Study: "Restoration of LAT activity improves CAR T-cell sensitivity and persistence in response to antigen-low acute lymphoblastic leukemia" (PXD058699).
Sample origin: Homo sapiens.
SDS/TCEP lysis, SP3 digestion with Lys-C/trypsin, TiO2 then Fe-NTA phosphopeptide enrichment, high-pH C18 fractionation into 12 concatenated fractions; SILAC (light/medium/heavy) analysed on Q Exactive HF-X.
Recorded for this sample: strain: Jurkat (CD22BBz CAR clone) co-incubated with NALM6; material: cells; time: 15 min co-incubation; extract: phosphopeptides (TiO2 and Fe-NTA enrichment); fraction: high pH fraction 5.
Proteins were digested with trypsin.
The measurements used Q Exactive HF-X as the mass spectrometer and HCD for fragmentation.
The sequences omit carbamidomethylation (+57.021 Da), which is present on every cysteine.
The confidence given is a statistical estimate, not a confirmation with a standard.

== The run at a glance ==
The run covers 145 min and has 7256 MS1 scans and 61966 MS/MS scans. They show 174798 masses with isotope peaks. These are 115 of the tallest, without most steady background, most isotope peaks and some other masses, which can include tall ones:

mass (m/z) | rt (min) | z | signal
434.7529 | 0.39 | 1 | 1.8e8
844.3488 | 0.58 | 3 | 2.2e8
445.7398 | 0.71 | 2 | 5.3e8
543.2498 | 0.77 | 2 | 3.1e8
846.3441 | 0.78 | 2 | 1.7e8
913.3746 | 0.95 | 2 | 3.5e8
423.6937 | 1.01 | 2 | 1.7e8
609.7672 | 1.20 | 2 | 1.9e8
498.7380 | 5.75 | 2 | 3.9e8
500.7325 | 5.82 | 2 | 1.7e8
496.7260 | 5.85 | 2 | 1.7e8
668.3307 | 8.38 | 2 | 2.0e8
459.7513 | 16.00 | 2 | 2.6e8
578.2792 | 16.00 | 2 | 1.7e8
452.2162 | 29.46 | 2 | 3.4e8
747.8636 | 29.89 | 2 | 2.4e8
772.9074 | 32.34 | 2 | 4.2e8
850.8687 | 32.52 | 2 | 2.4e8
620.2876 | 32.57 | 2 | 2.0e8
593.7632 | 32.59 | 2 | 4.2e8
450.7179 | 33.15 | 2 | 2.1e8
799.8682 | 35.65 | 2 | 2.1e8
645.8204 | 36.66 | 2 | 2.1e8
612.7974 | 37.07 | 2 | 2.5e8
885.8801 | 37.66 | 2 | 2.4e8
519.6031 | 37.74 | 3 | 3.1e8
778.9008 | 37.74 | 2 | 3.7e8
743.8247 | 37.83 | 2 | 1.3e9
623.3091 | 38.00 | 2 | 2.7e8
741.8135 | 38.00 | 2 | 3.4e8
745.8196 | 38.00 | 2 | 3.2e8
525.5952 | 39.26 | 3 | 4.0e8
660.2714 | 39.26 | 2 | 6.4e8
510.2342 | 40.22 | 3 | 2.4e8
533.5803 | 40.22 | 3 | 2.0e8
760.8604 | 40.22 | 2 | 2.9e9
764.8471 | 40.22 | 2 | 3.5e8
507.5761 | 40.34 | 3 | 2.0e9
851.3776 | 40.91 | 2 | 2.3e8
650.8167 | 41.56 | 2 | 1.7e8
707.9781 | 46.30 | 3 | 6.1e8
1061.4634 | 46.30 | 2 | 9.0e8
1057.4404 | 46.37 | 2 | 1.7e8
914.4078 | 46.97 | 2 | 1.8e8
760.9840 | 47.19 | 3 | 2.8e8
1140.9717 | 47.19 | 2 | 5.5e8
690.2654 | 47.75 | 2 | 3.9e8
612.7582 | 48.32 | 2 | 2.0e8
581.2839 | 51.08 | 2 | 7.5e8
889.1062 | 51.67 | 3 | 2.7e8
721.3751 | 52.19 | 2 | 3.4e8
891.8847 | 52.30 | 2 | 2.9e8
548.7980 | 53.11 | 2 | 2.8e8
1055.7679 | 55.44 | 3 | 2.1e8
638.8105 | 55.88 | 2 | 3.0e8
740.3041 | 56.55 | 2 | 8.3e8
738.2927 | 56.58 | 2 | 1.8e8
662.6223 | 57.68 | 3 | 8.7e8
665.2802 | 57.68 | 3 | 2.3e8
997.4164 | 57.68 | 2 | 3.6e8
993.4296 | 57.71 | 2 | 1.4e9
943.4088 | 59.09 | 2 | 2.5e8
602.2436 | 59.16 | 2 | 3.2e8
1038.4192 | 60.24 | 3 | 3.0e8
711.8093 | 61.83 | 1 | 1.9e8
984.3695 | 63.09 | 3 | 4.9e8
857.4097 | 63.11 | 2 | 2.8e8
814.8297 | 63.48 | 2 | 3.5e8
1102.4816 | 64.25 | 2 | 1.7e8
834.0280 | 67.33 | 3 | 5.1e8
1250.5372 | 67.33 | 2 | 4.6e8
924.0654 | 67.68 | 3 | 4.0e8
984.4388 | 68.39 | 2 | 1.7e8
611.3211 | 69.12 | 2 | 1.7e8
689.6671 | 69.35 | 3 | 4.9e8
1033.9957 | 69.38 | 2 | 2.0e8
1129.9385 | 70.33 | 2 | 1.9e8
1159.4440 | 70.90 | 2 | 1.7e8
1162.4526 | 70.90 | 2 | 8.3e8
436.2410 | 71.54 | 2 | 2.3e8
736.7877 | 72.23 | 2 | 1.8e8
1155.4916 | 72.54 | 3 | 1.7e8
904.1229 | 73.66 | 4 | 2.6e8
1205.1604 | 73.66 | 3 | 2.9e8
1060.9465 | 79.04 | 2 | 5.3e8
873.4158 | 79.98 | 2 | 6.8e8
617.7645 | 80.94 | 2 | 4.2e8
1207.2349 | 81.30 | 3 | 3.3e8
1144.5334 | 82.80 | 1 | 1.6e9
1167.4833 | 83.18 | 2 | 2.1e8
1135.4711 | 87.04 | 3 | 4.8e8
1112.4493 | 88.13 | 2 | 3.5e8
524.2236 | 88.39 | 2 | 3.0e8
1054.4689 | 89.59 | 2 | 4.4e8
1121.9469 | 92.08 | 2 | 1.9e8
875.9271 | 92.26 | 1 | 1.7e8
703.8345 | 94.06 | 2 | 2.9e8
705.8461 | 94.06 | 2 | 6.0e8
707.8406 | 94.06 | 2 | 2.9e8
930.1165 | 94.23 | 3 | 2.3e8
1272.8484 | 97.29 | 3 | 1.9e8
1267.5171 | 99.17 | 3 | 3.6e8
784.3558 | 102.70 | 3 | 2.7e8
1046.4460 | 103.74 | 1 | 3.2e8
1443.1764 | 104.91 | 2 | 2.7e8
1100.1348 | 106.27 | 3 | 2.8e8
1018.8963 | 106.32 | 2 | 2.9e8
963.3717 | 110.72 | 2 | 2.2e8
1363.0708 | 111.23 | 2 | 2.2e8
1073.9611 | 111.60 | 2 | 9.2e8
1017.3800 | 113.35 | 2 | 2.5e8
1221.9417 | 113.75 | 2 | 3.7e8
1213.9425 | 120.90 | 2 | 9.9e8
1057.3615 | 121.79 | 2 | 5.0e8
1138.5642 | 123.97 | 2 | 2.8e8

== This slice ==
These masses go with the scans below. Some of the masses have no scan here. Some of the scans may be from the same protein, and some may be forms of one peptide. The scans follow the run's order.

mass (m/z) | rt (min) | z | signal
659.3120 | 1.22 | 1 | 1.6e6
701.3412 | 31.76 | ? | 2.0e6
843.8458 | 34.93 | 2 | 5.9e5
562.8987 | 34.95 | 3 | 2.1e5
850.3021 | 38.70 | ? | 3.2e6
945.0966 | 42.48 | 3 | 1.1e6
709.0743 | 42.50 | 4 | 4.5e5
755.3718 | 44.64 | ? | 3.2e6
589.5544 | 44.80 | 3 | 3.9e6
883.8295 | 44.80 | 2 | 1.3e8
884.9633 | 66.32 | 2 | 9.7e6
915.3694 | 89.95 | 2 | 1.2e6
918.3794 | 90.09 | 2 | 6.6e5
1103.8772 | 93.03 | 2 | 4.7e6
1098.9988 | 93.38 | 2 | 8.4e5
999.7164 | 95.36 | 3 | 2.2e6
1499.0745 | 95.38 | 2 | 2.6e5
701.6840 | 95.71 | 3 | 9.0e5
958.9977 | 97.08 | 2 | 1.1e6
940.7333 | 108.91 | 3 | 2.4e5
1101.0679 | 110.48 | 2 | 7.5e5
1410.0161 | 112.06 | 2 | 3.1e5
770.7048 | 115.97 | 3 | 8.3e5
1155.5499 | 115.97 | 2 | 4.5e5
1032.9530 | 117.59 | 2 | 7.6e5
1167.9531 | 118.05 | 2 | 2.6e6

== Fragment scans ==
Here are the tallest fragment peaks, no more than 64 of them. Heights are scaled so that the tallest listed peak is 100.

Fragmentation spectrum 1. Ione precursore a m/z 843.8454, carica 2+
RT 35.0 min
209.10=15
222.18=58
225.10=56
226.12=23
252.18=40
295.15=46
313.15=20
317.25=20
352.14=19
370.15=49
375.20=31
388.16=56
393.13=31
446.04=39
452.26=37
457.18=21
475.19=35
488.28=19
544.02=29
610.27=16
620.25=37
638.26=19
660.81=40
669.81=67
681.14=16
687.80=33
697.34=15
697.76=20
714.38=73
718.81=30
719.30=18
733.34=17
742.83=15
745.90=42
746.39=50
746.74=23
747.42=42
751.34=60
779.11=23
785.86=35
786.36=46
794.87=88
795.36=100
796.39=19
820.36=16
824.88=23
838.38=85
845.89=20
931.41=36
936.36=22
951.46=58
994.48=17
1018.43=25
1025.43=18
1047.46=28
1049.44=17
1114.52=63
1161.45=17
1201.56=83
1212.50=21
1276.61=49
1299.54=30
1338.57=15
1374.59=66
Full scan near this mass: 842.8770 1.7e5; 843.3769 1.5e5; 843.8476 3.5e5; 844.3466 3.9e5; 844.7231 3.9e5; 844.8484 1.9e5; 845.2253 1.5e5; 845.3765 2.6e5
Peak labels: 222.18 y2+ +AK(+4.03), 452.26 y4+ +TE, 936.36 y8+, 1049.44 y9+ +L, 1212.50 y10+ +Y, 1299.54 y11+ +S, 718.81 y12++ +H, 388.16 b3+ +YSH, 475.19 b4+ +S, 638.26 b5+ +Y, 751.34 b6+ +L, 838.38 y8-H3PO4+, 951.46 y9-H3PO4+, 1114.52 y10-H3PO4+, 1201.56 y11-H3PO4+, 669.81 y12-H3PO4++, 370.15 b3-H2O+, 457.18 b4-H2O+, 620.25 b5-H2O+, 733.34 b6-H2O+, 820.36 b7-H3PO4+, 794.87 parent-H3PO4++, 225.10 internal SH
Best match: YSHSYLS(+79.97)DSDTEAK(+4.03) 90%; or YSHSYLSDS(+79.97)DTEAK(+4.03) 5%
Source protein: Unconventional myosin-XVIIIa (MYO18A, Q92614)

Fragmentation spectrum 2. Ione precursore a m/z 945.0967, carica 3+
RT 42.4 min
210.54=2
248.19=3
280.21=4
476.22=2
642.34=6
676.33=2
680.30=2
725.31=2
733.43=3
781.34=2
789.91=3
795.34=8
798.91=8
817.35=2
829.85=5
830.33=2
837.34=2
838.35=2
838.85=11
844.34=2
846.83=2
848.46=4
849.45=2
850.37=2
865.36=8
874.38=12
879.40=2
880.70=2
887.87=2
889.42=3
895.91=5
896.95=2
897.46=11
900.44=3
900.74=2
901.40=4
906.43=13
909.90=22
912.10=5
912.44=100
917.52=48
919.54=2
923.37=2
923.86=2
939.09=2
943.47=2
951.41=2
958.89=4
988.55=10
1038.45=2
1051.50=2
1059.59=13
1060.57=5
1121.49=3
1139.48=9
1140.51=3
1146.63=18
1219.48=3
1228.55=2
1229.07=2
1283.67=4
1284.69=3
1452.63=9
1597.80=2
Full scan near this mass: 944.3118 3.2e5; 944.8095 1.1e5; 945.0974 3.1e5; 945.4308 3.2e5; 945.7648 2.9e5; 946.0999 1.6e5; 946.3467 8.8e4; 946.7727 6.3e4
Peak labels: 280.21 y2+ +VR(+6.02), 733.43 y6+, 917.52 y8+ +PS, 988.55 y9+ +A, 1059.59 y10+ +A, 1146.63 y11+ +S, 1283.67 y12+ +H, 642.34 y12++, 798.91 y15++ +PSE, 943.47 y18++ +TST, 1051.50 y20++ +SE, 844.34 b15++, 923.37 b17++ +SA, 958.89 b18++ +A, 789.91 y15-H2O++, 476.22 b4-H3PO4+, 850.37 b8-H3PO4+, 951.41 b9-H3PO4+, 1038.45 b10-H3PO4+, 1139.48 b11-H3PO4+, 1452.63 b14-H3PO4+, 795.34 b15-H3PO4++, 838.85 b16-H3PO4++, 874.38 b17-H3PO4++, 909.90 b18-H3PO4++, 1228.55 b24-H3PO4++, 912.44 parent-H3PO4+++, 939.09 parent-H2O+++
Best match: S(+79.97)R(+6.02)DESASETSTPSEHSAAPSPQVEVR(+6.02) 65%; or SR(+6.02)DES(+79.97)ASETSTPSEHSAAPSPQVEVR(+6.02) 25%; or SR(+6.02)DESAS(+79.97)ETSTPSEHSAAPSPQVEVR(+6.02) 5%
Source protein: Unconventional myosin-XVIIIa (MYO18A, Q92614)

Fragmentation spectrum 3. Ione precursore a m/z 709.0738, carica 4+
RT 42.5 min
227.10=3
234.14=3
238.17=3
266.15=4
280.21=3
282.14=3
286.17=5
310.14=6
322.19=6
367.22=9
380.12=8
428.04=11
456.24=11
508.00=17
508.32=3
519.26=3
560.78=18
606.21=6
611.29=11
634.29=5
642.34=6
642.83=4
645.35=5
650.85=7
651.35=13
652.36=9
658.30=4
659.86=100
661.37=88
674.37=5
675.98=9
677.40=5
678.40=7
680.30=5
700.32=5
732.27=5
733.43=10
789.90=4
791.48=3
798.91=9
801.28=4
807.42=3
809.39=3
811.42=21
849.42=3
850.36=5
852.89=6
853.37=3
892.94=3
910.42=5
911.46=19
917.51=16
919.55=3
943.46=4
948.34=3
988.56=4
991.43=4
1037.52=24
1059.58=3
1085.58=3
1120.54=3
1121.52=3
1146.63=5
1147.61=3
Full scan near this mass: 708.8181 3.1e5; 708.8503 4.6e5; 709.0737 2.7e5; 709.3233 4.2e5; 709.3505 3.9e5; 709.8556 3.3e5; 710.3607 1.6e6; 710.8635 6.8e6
Peak labels: 280.21 y2+ +VR(+6.02), 508.32 y4+ +VE, 733.43 y6+ +PQ, 367.22 y6++, 917.51 y8+ +PS, 988.56 y9+ +A, 1059.58 y10+ +A, 1146.63 y11+ +S, 642.34 y12++ +H, 798.91 y15++ +PSE, 849.42 y16++ +T, 892.94 y17++ +S, 943.46 y18++ +T, 732.27 b6+, 948.34 b8+ +SE, 789.90 y15-H2O++, 1121.52 y22-H2O++, 634.29 b6-H3PO4+, 801.28 b7-H2O+, 850.36 b8-H3PO4+
Best match: S(+79.97)R(+6.02)DESASETSTPSEHSAAPSPQVEVR(+6.02) 60%; or SR(+6.02)DES(+79.97)ASETSTPSEHSAAPSPQVEVR(+6.02) 35%
Source protein: Unconventional myosin-XVIIIa (MYO18A, Q92614)

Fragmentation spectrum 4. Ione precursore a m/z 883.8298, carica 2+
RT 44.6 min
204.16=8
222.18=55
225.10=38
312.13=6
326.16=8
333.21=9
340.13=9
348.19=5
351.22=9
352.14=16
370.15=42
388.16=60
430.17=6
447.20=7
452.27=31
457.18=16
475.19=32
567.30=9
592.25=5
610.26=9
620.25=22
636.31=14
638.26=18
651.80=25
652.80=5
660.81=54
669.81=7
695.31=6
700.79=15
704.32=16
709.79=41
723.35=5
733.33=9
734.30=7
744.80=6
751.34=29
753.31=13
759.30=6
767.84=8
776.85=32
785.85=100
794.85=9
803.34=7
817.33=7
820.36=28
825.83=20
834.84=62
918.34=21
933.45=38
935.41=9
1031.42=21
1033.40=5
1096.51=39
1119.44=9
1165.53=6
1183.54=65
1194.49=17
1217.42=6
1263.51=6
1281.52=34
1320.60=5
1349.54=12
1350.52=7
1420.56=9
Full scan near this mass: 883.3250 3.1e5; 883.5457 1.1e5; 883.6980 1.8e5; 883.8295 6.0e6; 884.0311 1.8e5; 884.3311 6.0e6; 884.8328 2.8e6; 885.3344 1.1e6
Against scan 1, this peptide measures about 79.97 Da heavier. The peaks in common include that scan's b3+, b4+, b5+, b6+, y2+ and y4+.
Peak labels: 222.18 y2+ +AK(+4.03), 351.22 y3+ +E, 452.27 y4+ +T, 567.30 y5+ +D, 734.30 y6+ +S(+79.97), 388.16 b3+ +YSH, 475.19 b4+ +S, 638.26 b5+ +Y, 751.34 b6+ +L, 918.34 b7+ +S(+79.97), 204.16 y2-H2O+, 333.21 y3-H2O+, 636.31 y6-H3PO4+, 1031.42 y9-H3PO4+, 1194.49 y10-H3PO4+, 1281.52 y11-H3PO4+, 709.79 y12-H3PO4++, 753.31 y13-H3PO4++, 370.15 b3-H2O+, 457.18 b4-H2O+, 620.25 b5-H2O+, 733.33 b6-H2O+, 820.36 b7-H3PO4+, 1217.42 b10-H3PO4+, 447.20 a4+, 610.26 a5+, 723.35 a6+, 834.84 parent-H3PO4++, 225.10 internal SH, 312.13 internal SHS
Best match: YSHSYLS(+79.97)DS(+79.97)DTEAK(+4.03) 99%
Source protein: Unconventional myosin-XVIIIa (MYO18A, Q92614)

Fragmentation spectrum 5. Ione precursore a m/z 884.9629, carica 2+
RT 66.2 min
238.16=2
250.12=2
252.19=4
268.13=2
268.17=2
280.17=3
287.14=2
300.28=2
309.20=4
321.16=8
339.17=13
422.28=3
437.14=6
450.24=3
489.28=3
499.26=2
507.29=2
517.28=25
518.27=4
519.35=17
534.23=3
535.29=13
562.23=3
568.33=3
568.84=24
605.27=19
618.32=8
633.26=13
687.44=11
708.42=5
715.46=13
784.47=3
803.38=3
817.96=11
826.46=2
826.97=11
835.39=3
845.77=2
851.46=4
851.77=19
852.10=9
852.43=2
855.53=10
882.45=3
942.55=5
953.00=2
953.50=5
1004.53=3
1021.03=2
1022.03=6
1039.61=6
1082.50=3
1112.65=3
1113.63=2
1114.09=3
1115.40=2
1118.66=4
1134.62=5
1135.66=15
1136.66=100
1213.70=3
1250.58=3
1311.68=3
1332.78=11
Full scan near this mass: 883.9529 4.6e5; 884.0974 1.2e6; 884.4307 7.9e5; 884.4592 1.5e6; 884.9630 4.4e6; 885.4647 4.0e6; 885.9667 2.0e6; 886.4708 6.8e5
Peak labels: 252.19 y2+ +TK(+4.03), 519.35 y5+ +PGL, 687.44 y7+ +PA, 855.53 y9+ +PA, 942.55 y10+ +S, 1039.61 y11+ +P, 1136.66 y12+ +P, 568.84 y12++, 1332.78 y14+ +PV, 437.14 b4+, 633.26 b6+ +PV, 1082.50 b11+, 1250.58 b13+ +PA, 1118.66 y12-H2O+, 708.42 y15-H3PO4++, 339.17 b4-H3PO4+, 535.29 b6-H3PO4+, 605.27 a6+, 268.17 internal PGL, 450.24 internal PPSPA, 562.23 internal PST(+79.97)PV
Best match: APST(+79.97)PVPPSPAPAPGLTK(+4.03) 90%; or APS(+79.97)TPVPPSPAPAPGLTK(+4.03) 5%
Source protein: Microspherule protein 1 (MCRS1, Q96EZ8)

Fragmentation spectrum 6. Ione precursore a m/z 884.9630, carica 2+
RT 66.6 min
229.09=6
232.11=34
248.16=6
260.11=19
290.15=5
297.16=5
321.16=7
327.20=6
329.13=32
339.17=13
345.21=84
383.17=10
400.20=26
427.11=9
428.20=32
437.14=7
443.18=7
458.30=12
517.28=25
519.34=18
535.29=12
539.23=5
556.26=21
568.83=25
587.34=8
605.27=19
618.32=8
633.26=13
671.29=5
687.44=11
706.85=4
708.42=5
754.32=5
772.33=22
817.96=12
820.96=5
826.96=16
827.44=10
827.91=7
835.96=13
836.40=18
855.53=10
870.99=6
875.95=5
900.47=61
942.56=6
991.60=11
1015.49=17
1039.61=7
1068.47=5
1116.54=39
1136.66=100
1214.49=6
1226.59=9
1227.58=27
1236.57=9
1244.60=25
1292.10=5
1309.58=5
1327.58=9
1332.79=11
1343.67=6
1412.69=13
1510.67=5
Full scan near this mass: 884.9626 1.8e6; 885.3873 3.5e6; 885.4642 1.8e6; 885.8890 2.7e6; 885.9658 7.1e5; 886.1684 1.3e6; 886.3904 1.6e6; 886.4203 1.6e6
Same precursor as scan 5 and at about the same time. Recurring here: that scan's y5+, y7+, y9+, y10+, y11+, y12+, y12++ and y14+.
Peak labels: 519.34 y5+, 687.44 y7+ +PA, 855.53 y9+ +PA, 942.56 y10+ +S, 1039.61 y11+ +P, 1136.66 y12+ +P, 568.83 y12++, 1332.79 y14+ +PV, 437.14 b4+, 633.26 b6+ +PV, 708.42 y15-H3PO4++, 339.17 b4-H3PO4+, 535.29 b6-H3PO4+, 605.27 a6+, 875.95 parent-H2O++
Best match: APST(+79.97)PVPPSPAPAPGLTK(+4.03) 80%; or APS(+79.97)TPVPPSPAPAPGLTK(+4.03) 10%
Source protein: Microspherule protein 1 (MCRS1, Q96EZ8)

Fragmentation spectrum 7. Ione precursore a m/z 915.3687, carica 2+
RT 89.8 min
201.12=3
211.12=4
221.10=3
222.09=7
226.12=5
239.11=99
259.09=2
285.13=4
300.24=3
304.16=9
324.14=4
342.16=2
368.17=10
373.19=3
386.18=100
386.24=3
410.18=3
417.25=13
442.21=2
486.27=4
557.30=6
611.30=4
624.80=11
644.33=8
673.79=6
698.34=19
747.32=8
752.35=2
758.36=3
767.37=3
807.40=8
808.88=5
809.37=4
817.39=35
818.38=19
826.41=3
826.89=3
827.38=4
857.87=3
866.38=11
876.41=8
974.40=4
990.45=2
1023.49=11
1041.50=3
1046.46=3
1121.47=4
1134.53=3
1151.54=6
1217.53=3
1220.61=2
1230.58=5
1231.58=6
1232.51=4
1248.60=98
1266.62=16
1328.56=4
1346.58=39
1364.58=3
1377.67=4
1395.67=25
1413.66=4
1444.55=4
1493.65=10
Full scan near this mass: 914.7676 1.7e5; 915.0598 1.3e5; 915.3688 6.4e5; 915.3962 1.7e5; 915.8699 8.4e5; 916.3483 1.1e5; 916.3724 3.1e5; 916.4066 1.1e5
Peak labels: 304.16 y2+ +RE, 417.25 y3+ +I, 1444.55 y11+, 239.11 b2+ +TH, 386.18 b3+ +F, 611.30 b5+ +PQ, 758.36 b6+ +F, 486.27 y4-H3PO4+, 557.30 y5-H3PO4+, 644.33 y6-H3PO4+, 807.40 y7-H3PO4+, 974.40 y8-H3PO4+, 1121.47 y9-H3PO4+, 1346.58 y11-H3PO4+, 673.79 y11-H3PO4++, 1493.65 y12-H3PO4+, 747.32 y12-H3PO4++, 221.10 b2-H2O+, 368.17 b3-H2O+, 827.38 b7-H3PO4+, 990.45 b8-H3PO4+, 211.12 a2+, 866.38 parent-H3PO4++, 226.12 internal PQ, 285.13 internal HF, 373.19 internal FPQ
Best match: THFPQFS(+79.97)YSAS(+79.97)IRE 95%
Source protein: RAC-beta serine/threonine-protein kinase (AKT2, P31751)

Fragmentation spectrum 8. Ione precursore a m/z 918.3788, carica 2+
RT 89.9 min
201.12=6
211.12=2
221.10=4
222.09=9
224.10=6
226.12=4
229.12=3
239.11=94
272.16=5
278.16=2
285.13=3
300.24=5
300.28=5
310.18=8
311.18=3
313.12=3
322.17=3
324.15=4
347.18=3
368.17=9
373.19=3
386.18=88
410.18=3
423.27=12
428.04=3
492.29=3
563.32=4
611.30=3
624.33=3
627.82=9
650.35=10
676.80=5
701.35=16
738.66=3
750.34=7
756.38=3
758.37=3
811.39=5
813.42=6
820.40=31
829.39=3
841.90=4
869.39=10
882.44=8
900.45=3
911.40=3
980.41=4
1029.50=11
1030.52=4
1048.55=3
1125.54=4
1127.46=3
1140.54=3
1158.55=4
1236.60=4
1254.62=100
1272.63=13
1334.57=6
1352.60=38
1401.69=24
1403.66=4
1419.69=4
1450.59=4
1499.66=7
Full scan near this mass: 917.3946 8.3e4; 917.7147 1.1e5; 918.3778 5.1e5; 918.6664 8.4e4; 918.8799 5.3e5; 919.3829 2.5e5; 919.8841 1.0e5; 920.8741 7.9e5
Against scan 7, the neutral mass is about 6.02 Da heavier. The peaks in common include that scan's b2+, b3+, b5+ and b6+. Moved by the same mass: scan 7's y2+ to 310.18, y3+ to 423.27, y11+ to 1450.59.
Peak labels: 310.18 y2+ +R(+6.02)E, 423.27 y3+ +I, 911.40 y7+, 1450.59 y11+, 239.11 b2+ +TH, 386.18 b3+ +F, 611.30 b5+ +PQ, 758.37 b6+ +F, 492.29 y4-H3PO4+, 563.32 y5-H3PO4+, 650.35 y6-H3PO4+, 813.42 y7-H3PO4+, 980.41 y8-H3PO4+, 1352.60 y11-H3PO4+, 676.80 y11-H3PO4++, 1499.66 y12-H3PO4+, 750.34 y12-H3PO4++, 221.10 b2-H2O+, 368.17 b3-H2O+, 211.12 a2+, 869.39 parent-H3PO4++, 226.12 internal PQ, 285.13 internal HF, 373.19 internal FPQ
Best match: THFPQFS(+79.97)YSAS(+79.97)IR(+6.02)E 95%; or THFPQFS(+79.97)YS(+79.97)ASIR(+6.02)E 5%
Source protein: RAC-beta serine/threonine-protein kinase (AKT2, P31751)

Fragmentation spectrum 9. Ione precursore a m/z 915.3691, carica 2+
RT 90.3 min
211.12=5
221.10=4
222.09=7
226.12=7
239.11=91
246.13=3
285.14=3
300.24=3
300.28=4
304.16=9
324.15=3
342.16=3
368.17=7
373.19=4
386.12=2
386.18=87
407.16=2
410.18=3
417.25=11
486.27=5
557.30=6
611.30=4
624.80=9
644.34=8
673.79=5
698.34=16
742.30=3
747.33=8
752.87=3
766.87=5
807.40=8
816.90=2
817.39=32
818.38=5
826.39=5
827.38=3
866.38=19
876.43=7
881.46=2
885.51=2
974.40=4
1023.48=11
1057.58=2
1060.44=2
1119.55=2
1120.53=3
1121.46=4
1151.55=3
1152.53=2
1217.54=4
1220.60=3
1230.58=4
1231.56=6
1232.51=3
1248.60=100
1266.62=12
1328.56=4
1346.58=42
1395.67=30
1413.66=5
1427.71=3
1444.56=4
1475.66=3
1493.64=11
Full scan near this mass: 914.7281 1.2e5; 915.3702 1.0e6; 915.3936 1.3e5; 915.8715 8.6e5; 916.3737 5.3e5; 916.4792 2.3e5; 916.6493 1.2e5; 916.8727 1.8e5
The same precursor as scan 7 and at about the same time. The peaks in common include that scan's b2+, b3+, b5+, y2+, y3+ and y11+.
Peak labels: 304.16 y2+ +RE, 417.25 y3+ +I, 1444.56 y11+, 239.11 b2+ +TH, 386.18 b3+ +F, 611.30 b5+ +PQ, 486.27 y4-H3PO4+, 557.30 y5-H3PO4+, 644.34 y6-H3PO4+, 807.40 y7-H3PO4+, 974.40 y8-H3PO4+, 1121.46 y9-H3PO4+, 1346.58 y11-H3PO4+, 673.79 y11-H3PO4++, 1493.64 y12-H3PO4+, 747.33 y12-H3PO4++, 221.10 b2-H2O+, 368.17 b3-H2O+, 827.38 b7-H3PO4+, 211.12 a2+, 866.38 parent-H3PO4++, 226.12 internal PQ, 285.14 internal HF, 373.19 internal FPQ
Best match: THFPQFS(+79.97)YSAS(+79.97)IRE 95%
Source protein: RAC-beta serine/threonine-protein kinase (AKT2, P31751)

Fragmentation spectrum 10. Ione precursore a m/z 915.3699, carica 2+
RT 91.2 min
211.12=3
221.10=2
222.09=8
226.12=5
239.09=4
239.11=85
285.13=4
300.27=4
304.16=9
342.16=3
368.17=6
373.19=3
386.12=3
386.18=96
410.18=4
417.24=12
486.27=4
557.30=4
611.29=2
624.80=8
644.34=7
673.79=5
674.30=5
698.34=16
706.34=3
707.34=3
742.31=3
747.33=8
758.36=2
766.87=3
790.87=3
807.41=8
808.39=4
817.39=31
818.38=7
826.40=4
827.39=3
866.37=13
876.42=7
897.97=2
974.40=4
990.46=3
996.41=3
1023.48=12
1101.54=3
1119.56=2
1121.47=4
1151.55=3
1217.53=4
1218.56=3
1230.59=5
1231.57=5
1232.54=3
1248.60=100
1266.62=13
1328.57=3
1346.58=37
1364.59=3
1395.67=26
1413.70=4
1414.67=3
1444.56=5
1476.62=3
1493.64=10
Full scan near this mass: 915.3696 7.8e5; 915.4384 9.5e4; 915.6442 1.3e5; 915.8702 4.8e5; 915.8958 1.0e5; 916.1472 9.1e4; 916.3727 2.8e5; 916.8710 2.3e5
The same precursor as scan 9. Recurring here: that scan's b2+, b3+, b5+, y2+, y3+ and y11+.
Peak labels: 304.16 y2+ +RE, 417.24 y3+ +I, 742.31 y6+ +SAS(+79.97), 1444.56 y11+, 239.11 b2+ +TH, 386.18 b3+ +F, 611.29 b5+ +PQ, 758.36 b6+ +F, 486.27 y4-H3PO4+, 557.30 y5-H3PO4+, 644.34 y6-H3PO4+, 807.41 y7-H3PO4+, 974.40 y8-H3PO4+, 1121.47 y9-H3PO4+, 1346.58 y11-H3PO4+, 673.79 y11-H3PO4++, 1493.64 y12-H3PO4+, 747.33 y12-H3PO4++, 221.10 b2-H2O+, 368.17 b3-H2O+, 827.39 b7-H3PO4+, 211.12 a2+, 866.37 parent-H3PO4++, 226.12 internal PQ, 285.13 internal HF, 373.19 internal FPQ
Best match: THFPQFS(+79.97)YSAS(+79.97)IRE 95%
Source protein: RAC-beta serine/threonine-protein kinase (AKT2, P31751)

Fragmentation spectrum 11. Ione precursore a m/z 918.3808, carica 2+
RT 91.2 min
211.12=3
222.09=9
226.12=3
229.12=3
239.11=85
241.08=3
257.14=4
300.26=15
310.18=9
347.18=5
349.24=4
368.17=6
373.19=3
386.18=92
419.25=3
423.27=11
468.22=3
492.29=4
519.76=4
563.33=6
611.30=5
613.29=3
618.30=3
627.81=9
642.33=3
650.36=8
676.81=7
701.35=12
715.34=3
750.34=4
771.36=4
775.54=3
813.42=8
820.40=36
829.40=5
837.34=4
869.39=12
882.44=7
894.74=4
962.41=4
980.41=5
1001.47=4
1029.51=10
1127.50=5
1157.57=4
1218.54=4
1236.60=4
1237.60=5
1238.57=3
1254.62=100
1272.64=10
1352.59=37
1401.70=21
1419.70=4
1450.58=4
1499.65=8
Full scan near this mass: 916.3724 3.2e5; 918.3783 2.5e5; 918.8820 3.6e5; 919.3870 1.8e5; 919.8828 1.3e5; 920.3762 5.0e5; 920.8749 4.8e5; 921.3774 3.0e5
Same precursor as scan 8. Recurring here: that scan's b2+, b3+, b5+, y2+, y3+ and y11+.
Peak labels: 310.18 y2+ +R(+6.02)E, 423.27 y3+ +I, 1450.58 y11+, 239.11 b2+ +TH, 386.18 b3+ +F, 611.30 b5+ +PQ, 492.29 y4-H3PO4+, 563.33 y5-H3PO4+, 650.36 y6-H3PO4+, 813.42 y7-H3PO4+, 980.41 y8-H3PO4+, 1352.59 y11-H3PO4+, 676.81 y11-H3PO4++, 750.34 y12-H3PO4++, 368.17 b3-H2O+, 211.12 a2+, 869.39 parent-H3PO4++, 226.12 internal PQ
Best match: THFPQFS(+79.97)YSAS(+79.97)IR(+6.02)E 85%
Source protein: RAC-beta serine/threonine-protein kinase (AKT2, P31751)

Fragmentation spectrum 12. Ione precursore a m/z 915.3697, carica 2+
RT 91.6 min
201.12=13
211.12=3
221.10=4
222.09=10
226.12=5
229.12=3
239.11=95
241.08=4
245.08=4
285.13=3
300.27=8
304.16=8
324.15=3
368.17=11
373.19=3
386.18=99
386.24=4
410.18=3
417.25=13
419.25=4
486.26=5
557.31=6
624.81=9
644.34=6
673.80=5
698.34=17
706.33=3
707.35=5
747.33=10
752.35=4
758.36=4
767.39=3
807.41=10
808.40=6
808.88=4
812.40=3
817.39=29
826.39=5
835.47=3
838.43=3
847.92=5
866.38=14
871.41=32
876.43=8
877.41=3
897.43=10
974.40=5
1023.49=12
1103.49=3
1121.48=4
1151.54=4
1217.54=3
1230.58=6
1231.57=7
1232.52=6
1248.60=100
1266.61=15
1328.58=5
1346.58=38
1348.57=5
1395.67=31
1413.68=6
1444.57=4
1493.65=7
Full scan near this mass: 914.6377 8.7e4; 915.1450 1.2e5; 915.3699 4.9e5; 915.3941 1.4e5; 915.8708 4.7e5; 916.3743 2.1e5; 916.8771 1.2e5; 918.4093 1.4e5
The same precursor as scan 10 and at about the same time. The peaks in common include scan 10's b2+, b3+, b6+, y2+, y3+ and y11+.
Peak labels: 304.16 y2+ +RE, 417.25 y3+ +I, 1444.57 y11+, 239.11 b2+ +TH, 386.18 b3+ +F, 758.36 b6+ +PQF, 486.26 y4-H3PO4+, 557.31 y5-H3PO4+, 644.34 y6-H3PO4+, 807.41 y7-H3PO4+, 974.40 y8-H3PO4+, 1121.48 y9-H3PO4+, 1346.58 y11-H3PO4+, 673.80 y11-H3PO4++, 1493.65 y12-H3PO4+, 747.33 y12-H3PO4++, 221.10 b2-H2O+, 368.17 b3-H2O+, 211.12 a2+, 866.38 parent-H3PO4++, 226.12 internal PQ, 285.13 internal HF, 373.19 internal FPQ
Best match: THFPQFS(+79.97)YSAS(+79.97)IRE 95%
Source protein: RAC-beta serine/threonine-protein kinase (AKT2, P31751)

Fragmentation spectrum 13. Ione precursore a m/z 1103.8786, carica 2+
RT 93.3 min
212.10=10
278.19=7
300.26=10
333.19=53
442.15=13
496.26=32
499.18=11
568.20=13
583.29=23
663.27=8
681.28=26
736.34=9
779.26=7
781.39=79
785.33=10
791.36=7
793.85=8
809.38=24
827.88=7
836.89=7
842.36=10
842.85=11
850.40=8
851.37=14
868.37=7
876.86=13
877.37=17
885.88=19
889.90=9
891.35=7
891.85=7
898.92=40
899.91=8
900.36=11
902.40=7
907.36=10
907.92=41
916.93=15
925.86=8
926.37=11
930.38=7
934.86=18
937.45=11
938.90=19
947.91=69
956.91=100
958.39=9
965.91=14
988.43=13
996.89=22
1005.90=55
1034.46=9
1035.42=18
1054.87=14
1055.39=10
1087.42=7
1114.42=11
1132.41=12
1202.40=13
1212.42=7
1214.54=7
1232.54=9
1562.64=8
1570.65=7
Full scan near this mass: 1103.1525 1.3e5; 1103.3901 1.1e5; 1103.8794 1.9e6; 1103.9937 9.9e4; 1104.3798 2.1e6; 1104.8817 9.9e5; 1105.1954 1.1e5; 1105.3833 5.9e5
Peak labels: 333.19 y2+ +WK, 496.26 y3+ +Y, 583.29 y4+ +S, 781.39 y6+ +PT, 1035.42 y8+ +SS(+79.97), 850.40 y7-H3PO4+, 930.38 y7-H2O+, 937.45 y8-H3PO4+, 1232.54 y10-H3PO4+, 785.33 y13-H3PO4++, 212.10 b3-H3PO4+, 442.15 b5-H3PO4+, 499.18 b6-H3PO4+, 779.26 b8-H3PO4+, 907.36 b9-H3PO4+
Best match: AAS(+79.97)DDGS(+79.97)LKS(+79.97)SS(+79.97)PTSYWK 90%; or AAS(+79.97)DDGS(+79.97)LKS(+79.97)S(+79.97)SPTSYWK 5%
Source protein: Unconventional myosin-XVIIIa (MYO18A, Q92614)

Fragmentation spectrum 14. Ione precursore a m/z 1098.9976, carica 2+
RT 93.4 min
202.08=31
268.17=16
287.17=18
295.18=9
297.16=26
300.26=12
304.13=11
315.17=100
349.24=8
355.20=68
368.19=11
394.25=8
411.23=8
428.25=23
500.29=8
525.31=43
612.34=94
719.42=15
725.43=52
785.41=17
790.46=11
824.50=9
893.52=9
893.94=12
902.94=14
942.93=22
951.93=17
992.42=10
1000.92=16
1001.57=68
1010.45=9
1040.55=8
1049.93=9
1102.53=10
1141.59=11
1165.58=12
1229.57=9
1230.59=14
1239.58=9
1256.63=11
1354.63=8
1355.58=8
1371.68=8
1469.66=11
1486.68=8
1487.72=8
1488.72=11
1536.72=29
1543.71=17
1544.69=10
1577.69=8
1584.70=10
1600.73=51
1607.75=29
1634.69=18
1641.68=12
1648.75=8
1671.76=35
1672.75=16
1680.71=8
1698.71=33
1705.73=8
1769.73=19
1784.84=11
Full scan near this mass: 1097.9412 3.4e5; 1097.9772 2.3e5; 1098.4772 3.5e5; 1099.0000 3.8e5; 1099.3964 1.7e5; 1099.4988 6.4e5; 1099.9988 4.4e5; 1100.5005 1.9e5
Peak labels: 268.17 y2+ +SR(+6.02), 355.20 y3+ +S, 525.31 y5+ +GI, 612.34 y6+ +S, 725.43 y7+ +I, 824.50 y8+ +V, 1239.58 y11+ +TM(+15.99)S(+79.97), 1641.68 y15+, 1698.71 y16+ +G, 1769.73 y17+ +A, 202.08 b2+ +NS, 315.17 b3+ +L, 428.25 b4+ +L, 893.52 y9-H3PO4+, 1040.55 y10-H3PO4+, 1256.63 y12-H3PO4+, 1486.68 y14-H3PO4+, 1543.71 y15-H3PO4+, 1577.69 y15-CH4SO+, 1600.73 y16-H3PO4+, 1671.76 y17-H3PO4+, 1784.84 y18-H3PO4+, 297.16 b3-H2O+, 411.23 b4-NH3+, 287.17 a3+
Best match: NSLLAGGDDDTM(+15.99)S(+79.97)VISGISSR(+6.02) 95%
Source protein: Cohesin subunit SA-2 (STAG2, Q8N3U4)

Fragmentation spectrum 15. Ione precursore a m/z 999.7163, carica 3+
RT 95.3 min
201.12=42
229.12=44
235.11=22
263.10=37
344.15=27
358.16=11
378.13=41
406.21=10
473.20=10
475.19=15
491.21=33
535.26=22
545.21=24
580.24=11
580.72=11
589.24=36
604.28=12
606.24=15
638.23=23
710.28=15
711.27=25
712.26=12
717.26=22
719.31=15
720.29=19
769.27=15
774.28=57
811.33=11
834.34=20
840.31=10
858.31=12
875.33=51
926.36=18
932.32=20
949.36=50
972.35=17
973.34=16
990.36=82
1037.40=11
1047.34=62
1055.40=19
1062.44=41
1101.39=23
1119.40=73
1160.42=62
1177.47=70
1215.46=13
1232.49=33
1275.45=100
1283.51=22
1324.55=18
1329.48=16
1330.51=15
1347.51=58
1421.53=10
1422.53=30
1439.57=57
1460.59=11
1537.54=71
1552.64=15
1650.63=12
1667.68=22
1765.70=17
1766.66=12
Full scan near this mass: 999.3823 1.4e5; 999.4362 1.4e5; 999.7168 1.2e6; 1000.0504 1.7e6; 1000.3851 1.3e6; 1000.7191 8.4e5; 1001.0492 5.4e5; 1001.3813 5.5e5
Peak labels: 545.21 y4+, 717.26 y6+ +GD, 774.28 y7+ +G, 875.33 y8+ +T, 990.36 y9+ +D, 1119.40 y10+ +E, 1232.49 y11+ +L, 1347.51 y12+ +D, 1460.59 y13+ +I, 406.21 b3+ +R(+6.02)NE, 535.26 b4+ +E, 932.32 b7+ +S(+79.97)DD, 1047.34 b8+ +D, 1160.42 b9+ +L, 1275.45 b10+ +D, 638.23 b10++, 1537.54 b12+ +FD, 769.27 b12++, 1650.63 b13+ +I, 710.28 y7-CH4SO+, 811.33 y8-CH4SO+, 858.31 y8-NH3+, 926.36 y9-CH4SO+, 972.35 y9-H2O+, 973.34 y9-NH3+, 1055.40 y10-CH4SO+, 1101.39 y10-H2O+, 1215.46 y11-NH3+, 1283.51 y12-CH4SO+, 604.28 b5-H3PO4+, 719.31 b6-H3PO4+, 834.34 b7-H3PO4+, 949.36 b8-H3PO4+, 475.19 b8-H3PO4++, 1062.44 b9-H3PO4+, 1177.47 b10-H3PO4+, 589.24 b10-H3PO4++, 1324.55 b11-H3PO4+, 1439.57 b12-H3PO4+, 720.29 b12-H3PO4++, 1552.64 b13-H3PO4+, 1667.68 b14-H3PO4+, 201.12 internal DL-CO, 229.12 internal DL, 235.11 internal DF-CO, 263.10 internal DF, 344.15 internal DDL, 358.16 internal DLE, 378.13 internal DFD, 491.21 internal DLDF
Best match: R(+6.02)NEES(+79.97)DDDLDFDIDLEDTGGDHQM(+15.99)N 99%
Source protein: Isoform 2 of Uncharacterized protein C9orf85 (C9orf85, Q96MD7-1)

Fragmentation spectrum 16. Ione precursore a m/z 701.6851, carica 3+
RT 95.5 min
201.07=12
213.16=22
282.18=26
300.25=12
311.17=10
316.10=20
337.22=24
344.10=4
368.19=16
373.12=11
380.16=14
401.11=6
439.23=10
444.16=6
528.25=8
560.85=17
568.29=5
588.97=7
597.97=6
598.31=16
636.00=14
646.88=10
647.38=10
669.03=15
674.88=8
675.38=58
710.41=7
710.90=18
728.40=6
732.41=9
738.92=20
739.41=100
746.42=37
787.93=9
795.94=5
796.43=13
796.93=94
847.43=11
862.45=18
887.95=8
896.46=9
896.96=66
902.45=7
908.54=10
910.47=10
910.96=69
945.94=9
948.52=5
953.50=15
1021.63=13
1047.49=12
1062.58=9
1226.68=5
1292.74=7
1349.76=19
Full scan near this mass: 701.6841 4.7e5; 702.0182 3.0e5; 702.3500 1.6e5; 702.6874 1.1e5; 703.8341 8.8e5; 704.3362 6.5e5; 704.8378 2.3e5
Peak labels: 568.29 y10++, 746.42 y13++ +LDK, 796.93 y14++ +T, 862.45 y15++ +M, 945.94 y16++ +S(+79.97), 213.16 b2+ +IV, 380.16 b3+ +S(+79.97), 787.93 y14-H2O++, 896.96 y16-H3PO4++, 282.18 b3-H3PO4+, 669.03 parent-H3PO4+++
Best match: IVS(+79.97)MTLDKEYDVAVQAIK 55%
Source protein: Cohesin subunit SA-2 (STAG2, Q8N3U4), if the peptide is right

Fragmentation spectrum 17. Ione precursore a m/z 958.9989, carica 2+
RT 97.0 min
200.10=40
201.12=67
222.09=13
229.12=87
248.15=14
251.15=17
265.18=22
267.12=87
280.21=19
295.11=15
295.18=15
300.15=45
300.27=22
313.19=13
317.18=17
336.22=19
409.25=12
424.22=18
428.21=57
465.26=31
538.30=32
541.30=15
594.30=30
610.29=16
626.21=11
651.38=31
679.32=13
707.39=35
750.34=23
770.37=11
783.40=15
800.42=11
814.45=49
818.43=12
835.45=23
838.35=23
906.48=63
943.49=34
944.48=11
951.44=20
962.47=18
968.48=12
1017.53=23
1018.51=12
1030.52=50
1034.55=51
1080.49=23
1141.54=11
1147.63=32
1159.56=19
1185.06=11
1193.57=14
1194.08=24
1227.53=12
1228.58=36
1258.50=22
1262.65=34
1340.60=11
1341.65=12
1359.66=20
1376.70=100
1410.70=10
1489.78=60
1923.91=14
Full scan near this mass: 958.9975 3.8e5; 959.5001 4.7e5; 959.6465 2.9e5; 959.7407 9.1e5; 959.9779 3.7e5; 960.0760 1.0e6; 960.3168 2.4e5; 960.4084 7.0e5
Peak labels: 265.18 y2+ +NK(+4.03), 336.22 y3+ +A, 465.26 y4+ +E, 594.30 y5+ +E, 707.39 y6+ +L, 835.45 y7+ +Q, 906.48 y8+ +A, 1034.55 y9+ +Q, 1147.63 y10+ +L, 1262.65 y11+ +D, 1376.70 y12+ +N, 1489.78 y13+ +I, 229.12 b2+ +DL, 300.15 b3+ +A, 428.21 b4+ +Q, 541.30 b5+ +I, 770.37 b7+ +ND, 248.15 y2-NH3+, 818.43 y7-NH3+, 1359.66 y12-NH3+, 800.42 y14-H2O++, 201.12 a2+, 200.10 internal AQ, 313.19 internal LAQ
Best match: DLAQINDLQAQLEEANK(+4.03) 99%
Source protein: Unconventional myosin-XVIIIa (MYO18A, Q92614)

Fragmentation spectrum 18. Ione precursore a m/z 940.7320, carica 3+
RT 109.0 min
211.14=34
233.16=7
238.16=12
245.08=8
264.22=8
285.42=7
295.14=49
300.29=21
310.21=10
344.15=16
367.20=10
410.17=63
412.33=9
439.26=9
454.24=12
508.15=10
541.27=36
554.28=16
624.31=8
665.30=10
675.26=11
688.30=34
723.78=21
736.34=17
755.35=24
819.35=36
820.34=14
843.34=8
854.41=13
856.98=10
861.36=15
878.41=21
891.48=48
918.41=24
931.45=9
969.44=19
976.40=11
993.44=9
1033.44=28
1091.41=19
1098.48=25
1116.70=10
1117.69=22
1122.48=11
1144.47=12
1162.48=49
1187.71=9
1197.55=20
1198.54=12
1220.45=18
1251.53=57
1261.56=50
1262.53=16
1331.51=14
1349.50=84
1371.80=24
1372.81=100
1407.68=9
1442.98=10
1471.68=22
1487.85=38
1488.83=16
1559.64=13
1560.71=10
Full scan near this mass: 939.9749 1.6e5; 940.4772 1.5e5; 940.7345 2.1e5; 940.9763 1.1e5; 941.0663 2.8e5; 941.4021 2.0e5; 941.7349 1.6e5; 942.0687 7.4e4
Peak labels: 238.16 y2+ +GR(+6.02), 367.20 y3+ +E, 454.24 y4+ +S, 541.27 y5+ +S, 688.30 y6+ +M(+15.99), 819.35 y7+ +M, 410.17 y7++, 918.41 y8+ +V, 1033.44 y9+ +D, 1162.48 y10+ +E, 1261.56 y11+ +V, 1471.68 y13+ +PI, 736.34 y13++, 861.36 b7+, 976.40 b8+ +D, 1091.41 b9+ +D, 1220.45 b10+ +E, 1349.50 b11+ +E, 675.26 b11++, 723.78 b12++ +P, 1559.64 b13+ +I, 624.31 y6-CH4SO+, 755.35 y7-CH4SO+, 969.44 y9-CH4SO+, 1098.48 y10-CH4SO+, 1144.47 y10-H2O+, 1197.55 y11-CH4SO+, 1407.68 y13-CH4SO+, 843.34 b7-H2O+, 878.41 b8-H3PO4+, 993.44 b9-H3PO4+, 1122.48 b10-H3PO4+, 1251.53 b11-H3PO4+, 1331.51 b11-H2O+, 1560.71 b14-H3PO4+, 211.14 internal PI, 245.08 internal ED, 310.21 internal PIV, 344.15 internal VED, 439.26 internal EPIV, 554.28 internal PIVED
Best match: R(+6.02)GTS(+79.97)LMEDDEEPIVEDVMM(+15.99)SSEGR(+6.02) 70%; or R(+6.02)GT(+79.97)SLMEDDEEPIVEDVMM(+15.99)SSEGR(+6.02) 25%
Source protein: Cohesin subunit SA-2 (STAG2, Q8N3U4)

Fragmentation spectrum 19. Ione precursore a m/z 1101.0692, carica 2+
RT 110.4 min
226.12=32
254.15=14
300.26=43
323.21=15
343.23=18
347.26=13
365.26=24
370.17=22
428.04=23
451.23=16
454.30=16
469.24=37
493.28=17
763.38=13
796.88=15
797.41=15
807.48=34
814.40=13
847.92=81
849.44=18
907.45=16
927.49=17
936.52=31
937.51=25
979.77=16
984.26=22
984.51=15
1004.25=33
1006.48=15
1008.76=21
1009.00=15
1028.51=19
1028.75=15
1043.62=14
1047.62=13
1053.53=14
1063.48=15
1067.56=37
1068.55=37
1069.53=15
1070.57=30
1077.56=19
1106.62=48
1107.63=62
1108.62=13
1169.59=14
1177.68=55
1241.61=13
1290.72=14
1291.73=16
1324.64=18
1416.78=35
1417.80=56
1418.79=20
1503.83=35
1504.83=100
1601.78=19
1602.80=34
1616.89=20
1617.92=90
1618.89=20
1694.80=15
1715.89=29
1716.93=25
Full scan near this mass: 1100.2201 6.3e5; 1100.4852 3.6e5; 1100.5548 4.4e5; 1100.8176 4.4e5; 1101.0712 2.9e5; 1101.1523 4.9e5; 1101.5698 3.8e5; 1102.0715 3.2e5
Peak labels: 365.26 y3+ +ALR(+6.02), 807.48 y8+, 936.52 y9+ +E, 1106.62 y11+ +GL, 1177.68 y12+ +A, 1601.78 y16+, 1416.78 y15-H3PO4+, 1503.83 y16-H3PO4+, 1616.89 y17-H3PO4+, 849.44 y17-NH3++, 984.51 y20-H2O++, 1028.51 y21-NH3++, 370.17 b5-H2O+, 469.24 b6-H2O+, 1107.63 y11+ isotope
Best match: AGSATVLSGS(+79.97)IAGLEGGSQLALR(+6.02) 65%; or AGSATVLS(+79.97)GSIAGLEGGSQLALR(+6.02) 20%
Source protein: Unconventional myosin-XVIIIa (MYO18A, Q92614)

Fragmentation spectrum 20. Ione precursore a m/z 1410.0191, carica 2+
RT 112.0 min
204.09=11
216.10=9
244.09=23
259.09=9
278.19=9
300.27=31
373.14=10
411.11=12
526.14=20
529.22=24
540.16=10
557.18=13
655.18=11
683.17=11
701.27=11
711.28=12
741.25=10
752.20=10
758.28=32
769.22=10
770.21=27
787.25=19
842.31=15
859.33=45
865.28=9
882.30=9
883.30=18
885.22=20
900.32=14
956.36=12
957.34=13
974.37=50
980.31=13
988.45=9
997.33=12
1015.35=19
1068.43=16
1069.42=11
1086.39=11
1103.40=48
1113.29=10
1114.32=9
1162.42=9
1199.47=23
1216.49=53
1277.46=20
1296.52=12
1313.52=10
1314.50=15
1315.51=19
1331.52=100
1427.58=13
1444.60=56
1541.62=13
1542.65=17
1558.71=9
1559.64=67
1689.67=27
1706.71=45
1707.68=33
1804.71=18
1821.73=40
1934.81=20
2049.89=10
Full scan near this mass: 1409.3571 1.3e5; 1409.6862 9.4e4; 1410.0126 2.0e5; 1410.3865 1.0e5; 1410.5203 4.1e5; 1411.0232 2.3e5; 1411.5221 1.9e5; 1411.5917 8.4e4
Peak labels: 529.22 y4+, 701.27 y6+ +GD, 758.28 y7+ +G, 859.33 y8+ +T, 974.37 y9+ +D, 1103.40 y10+ +E, 1216.49 y11+ +L, 1331.52 y12+ +D, 1444.60 y13+ +I, 1559.64 y14+ +D, 1706.71 y15+ +F, 1821.73 y16+ +D, 1934.81 y17+ +L, 244.09 b2+ +NE, 373.14 b3+ +E, 885.22 b7+, 741.25 y7-NH3+, 842.31 y8-NH3+, 956.36 y9-H2O+, 957.34 y9-NH3+, 1086.39 y10-NH3+, 1199.47 y11-NH3+, 1313.52 y12-H2O+, 1314.50 y12-NH3+, 1427.58 y13-NH3+, 1541.62 y14-H2O+, 1689.67 y15-NH3+, 1804.71 y16-NH3+, 557.18 b5-H3PO4+, 787.25 b7-H3PO4+, 900.32 b8-H3PO4+, 1015.35 b9-H3PO4+, 1162.42 b10-H3PO4+, 1277.46 b11-H3PO4+, 216.10 a2+, 259.09 internal EE, 1315.51 y12-NH3+ isotope
Best match: NEES(+79.97)DDDLDFDIDLEDTGGDHQMN 99%
Source protein: Isoform 2 of Uncharacterized protein C9orf85 (C9orf85, Q96MD7-1)

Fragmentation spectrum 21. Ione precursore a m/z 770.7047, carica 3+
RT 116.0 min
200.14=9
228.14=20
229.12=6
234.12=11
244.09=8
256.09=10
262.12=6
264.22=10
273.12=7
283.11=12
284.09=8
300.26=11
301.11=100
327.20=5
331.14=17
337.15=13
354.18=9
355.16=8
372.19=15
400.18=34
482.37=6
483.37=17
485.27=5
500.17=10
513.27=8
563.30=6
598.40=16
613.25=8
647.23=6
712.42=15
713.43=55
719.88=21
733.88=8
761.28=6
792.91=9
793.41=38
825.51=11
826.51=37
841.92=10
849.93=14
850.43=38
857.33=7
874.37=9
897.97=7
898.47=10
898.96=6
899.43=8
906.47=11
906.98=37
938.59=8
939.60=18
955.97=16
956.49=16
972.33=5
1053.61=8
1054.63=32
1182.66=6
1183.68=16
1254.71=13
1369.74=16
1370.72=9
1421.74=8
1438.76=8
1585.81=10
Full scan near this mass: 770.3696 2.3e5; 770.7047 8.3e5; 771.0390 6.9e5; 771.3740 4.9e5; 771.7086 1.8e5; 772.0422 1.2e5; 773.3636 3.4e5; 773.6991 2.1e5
Peak labels: 264.22 y2+ +LK(+4.03), 483.37 y4+ +SK(+4.03), 598.40 y5+ +D, 713.43 y6+ +D, 826.51 y7+ +I, 939.60 y8+ +L, 1054.63 y9+ +D, 1183.68 y10+ +E, 1254.71 y11+ +A, 1369.74 y12+ +D, 899.43 y15++ +NFS(+79.97), 955.97 y16++ +L, 301.11 b3+ +GDQ, 400.18 b4+ +V, 513.27 b5+ +L, 1438.76 y13-H3PO4+, 719.88 y13-H3PO4++, 1585.81 y14-H3PO4+, 793.41 y14-H3PO4++, 850.43 y15-H3PO4++, 906.98 y16-H3PO4++, 283.11 b3-H2O+, 284.09 b3-NH3+, 273.12 a3+, 372.19 a4+, 485.27 a5+, 200.14 internal QV-CO, 228.14 internal QV, 229.12 internal DL, 234.12 internal NF-CO, 244.09 internal DQ, 262.12 internal NF, 327.20 internal VLN
Best match: GDQVLNFS(+79.97)DAEDLIDDSK(+4.03)LK(+4.03) 99%
Source protein: Microspherule protein 1 (MCRS1, Q96EZ8)

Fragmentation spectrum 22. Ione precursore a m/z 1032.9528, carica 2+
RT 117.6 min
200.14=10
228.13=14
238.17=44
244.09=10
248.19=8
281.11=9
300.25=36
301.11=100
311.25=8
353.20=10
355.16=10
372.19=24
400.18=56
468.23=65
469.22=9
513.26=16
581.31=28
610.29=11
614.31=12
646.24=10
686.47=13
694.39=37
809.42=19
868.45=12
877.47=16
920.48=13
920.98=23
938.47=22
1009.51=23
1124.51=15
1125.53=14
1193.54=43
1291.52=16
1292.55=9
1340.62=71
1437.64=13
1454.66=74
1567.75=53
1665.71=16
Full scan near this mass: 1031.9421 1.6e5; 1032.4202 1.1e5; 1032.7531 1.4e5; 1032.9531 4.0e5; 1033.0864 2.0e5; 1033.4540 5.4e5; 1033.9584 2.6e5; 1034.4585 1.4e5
Relative to scan 21, this peptide measures about 245.20 Da lighter. The peaks in common include scan 21's b3+, b4+ and b5+. Shifted by that mass: that scan's y4+ to 238.17 (y2+ here), y5+ to 353.20 (y3+ here), y6+ to 468.23 (y4+ here), y7+ to 581.31 (y5+ here), y8+ to 694.39 (y6+ here).
Peak labels: 238.17 y2+ +SK(+4.03), 353.20 y3+ +D, 468.23 y4+ +D, 581.31 y5+ +I, 694.39 y6+ +L, 809.42 y7+ +D, 938.47 y8+ +E, 1009.51 y9+ +A, 1124.51 y10+ +D, 1291.52 y11+ +S(+79.97), 1665.71 y14+ +LNF, 301.11 b3+ +GDQ, 400.18 b4+ +V, 513.26 b5+ +L, 1193.54 y11-H3PO4+, 1340.62 y12-H3PO4+, 1454.66 y13-H3PO4+, 1567.75 y14-H3PO4+, 610.29 b6-NH3+, 372.19 a4+, 200.14 internal QV-CO, 228.13 internal QV, 244.09 internal DQ
Best match: GDQVLNFS(+79.97)DAEDLIDDSK(+4.03) 99%
Source protein: Microspherule protein 1 (MCRS1, Q96EZ8)

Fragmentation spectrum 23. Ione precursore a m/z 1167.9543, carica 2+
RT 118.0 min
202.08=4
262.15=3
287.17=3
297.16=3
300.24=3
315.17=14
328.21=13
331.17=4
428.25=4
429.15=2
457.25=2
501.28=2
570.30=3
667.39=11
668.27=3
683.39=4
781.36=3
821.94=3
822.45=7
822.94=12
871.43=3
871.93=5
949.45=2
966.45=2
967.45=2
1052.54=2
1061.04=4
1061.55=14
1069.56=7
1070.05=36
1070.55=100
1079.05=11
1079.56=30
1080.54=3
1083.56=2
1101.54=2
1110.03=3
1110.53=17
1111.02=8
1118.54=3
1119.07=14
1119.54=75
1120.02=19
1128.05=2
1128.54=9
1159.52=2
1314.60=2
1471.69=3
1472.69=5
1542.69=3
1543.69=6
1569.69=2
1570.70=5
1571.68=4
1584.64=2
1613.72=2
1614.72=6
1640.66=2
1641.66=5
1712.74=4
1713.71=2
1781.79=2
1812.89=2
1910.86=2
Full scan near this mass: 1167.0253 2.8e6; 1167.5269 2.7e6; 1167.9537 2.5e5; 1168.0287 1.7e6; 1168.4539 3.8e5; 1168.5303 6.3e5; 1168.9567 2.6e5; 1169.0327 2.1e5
Compared with scan 14, the neutral mass is about 137.91 Da heavier. The peaks in common include scan 14's b2+, b3+ and b4+.
Peak labels: 262.15 y2+ +SR, 429.15 y3+ +S(+79.97), 202.08 b2+ +NS, 315.17 b3+ +L, 428.25 b4+ +L, 331.17 y3-H3PO4+, 501.28 y5-H3PO4+, 668.27 y6-H3PO4+, 781.36 y7-H3PO4+, 297.16 b3-H2O+, 287.17 a3+
Best match: NSLLAGGDDDT(+79.97)MSVIS(+79.97)GIS(+79.97)SR 50%; or NSLLAGGDDDTMS(+79.97)VIS(+79.97)GIS(+79.97)SR 20%; or NSLLAGGDDDT(+79.97)MSVIS(+79.97)GISS(+79.97)R 5%
Source protein: Cohesin subunit SA-2 (STAG2, Q8N3U4), if the peptide is right

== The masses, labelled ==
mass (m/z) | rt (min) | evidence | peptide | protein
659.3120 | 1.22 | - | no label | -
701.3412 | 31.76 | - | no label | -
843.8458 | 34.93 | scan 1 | YSHSYLS(+79.97)DSDTEAK(+4.03) (site uncertain) | MYO18A
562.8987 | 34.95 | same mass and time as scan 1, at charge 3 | YSHSYLS(+79.97)DSDTEAK(+4.03) (site uncertain) | MYO18A
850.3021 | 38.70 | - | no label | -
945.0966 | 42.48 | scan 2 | S(+79.97)R(+6.02)DESASETSTPSEHSAAPSPQVEVR(+6.02) (site uncertain) | MYO18A
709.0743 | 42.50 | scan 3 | S(+79.97)R(+6.02)DESASETSTPSEHSAAPSPQVEVR(+6.02) (site uncertain) | MYO18A
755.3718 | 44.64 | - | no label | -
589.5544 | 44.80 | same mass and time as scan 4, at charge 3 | YSHSYLS(+79.97)DS(+79.97)DTEAK(+4.03) | MYO18A
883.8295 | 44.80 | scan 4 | YSHSYLS(+79.97)DS(+79.97)DTEAK(+4.03) | MYO18A
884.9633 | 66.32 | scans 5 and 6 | APST(+79.97)PVPPSPAPAPGLTK(+4.03) (site uncertain) | MCRS1
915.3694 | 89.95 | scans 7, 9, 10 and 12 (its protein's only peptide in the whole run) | THFPQFS(+79.97)YSAS(+79.97)IRE | AKT2 (rests on one peptide)
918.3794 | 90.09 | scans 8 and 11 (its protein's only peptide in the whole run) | THFPQFS(+79.97)YSAS(+79.97)IR(+6.02)E (site uncertain) | AKT2 (rests on one peptide)
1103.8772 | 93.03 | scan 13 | AAS(+79.97)DDGS(+79.97)LKS(+79.97)SS(+79.97)PTSYWK (site uncertain) | MYO18A
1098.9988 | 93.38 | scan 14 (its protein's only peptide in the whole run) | NSLLAGGDDDTM(+15.99)S(+79.97)VISGISSR(+6.02) | STAG2 (rests on one peptide)
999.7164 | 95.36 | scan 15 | R(+6.02)NEES(+79.97)DDDLDFDIDLEDTGGDHQM(+15.99)N | C9orf85
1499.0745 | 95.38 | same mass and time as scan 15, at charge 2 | R(+6.02)NEES(+79.97)DDDLDFDIDLEDTGGDHQM(+15.99)N | C9orf85
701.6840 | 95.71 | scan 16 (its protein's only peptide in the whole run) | IVS(+79.97)MTLDKEYDVAVQAIK (uncertain) | STAG2, if the peptide is right (rests on one peptide)
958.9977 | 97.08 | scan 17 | DLAQINDLQAQLEEANK(+4.03) | MYO18A
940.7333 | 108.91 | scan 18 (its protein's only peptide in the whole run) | R(+6.02)GTS(+79.97)LMEDDEEPIVEDVMM(+15.99)SSEGR(+6.02) (site uncertain) | STAG2 (rests on one peptide)
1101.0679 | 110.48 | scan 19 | AGSATVLSGS(+79.97)IAGLEGGSQLALR(+6.02) (site uncertain) | MYO18A
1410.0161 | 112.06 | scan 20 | NEES(+79.97)DDDLDFDIDLEDTGGDHQMN | C9orf85
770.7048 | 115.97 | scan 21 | GDQVLNFS(+79.97)DAEDLIDDSK(+4.03)LK(+4.03) | MCRS1
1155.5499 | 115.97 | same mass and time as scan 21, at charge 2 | GDQVLNFS(+79.97)DAEDLIDDSK(+4.03)LK(+4.03) | MCRS1
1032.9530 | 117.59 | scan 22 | GDQVLNFS(+79.97)DAEDLIDDSK(+4.03) | MCRS1
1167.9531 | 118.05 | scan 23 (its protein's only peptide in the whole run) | NSLLAGGDDDT(+79.97)MSVIS(+79.97)GIS(+79.97)SR (uncertain) | STAG2, if the peptide is right (rests on one peptide)

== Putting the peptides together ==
- Scans 1, 2, 3, 4, 13, 17 and 19: 5 peptides of Unconventional myosin-XVIIIa (MYO18A, Q92614). These scans cover residues 145-170, 978-1000, 1772-1788, 1996-2013 and 2035-2048 of its 2054 residues.
- Scans 5, 6, 21 and 22: 3 peptides of Microspherule protein 1 (MCRS1, Q96EZ8). These scans cover residues 100-117 and 275-294 of its 462 residues.
- Scans 14 and 18: 2 peptides of Cohesin subunit SA-2 (STAG2, Q8N3U4). These scans cover residues 1046-1066 and 1158-1181 of its 1231 residues. Scans 16 and 23 may belong here too.
- Scans 15 and 20: 2 peptides of Isoform 2 of Uncharacterized protein C9orf85 (C9orf85, Q96MD7-1). These scans cover residues 133-157 of its 157 residues.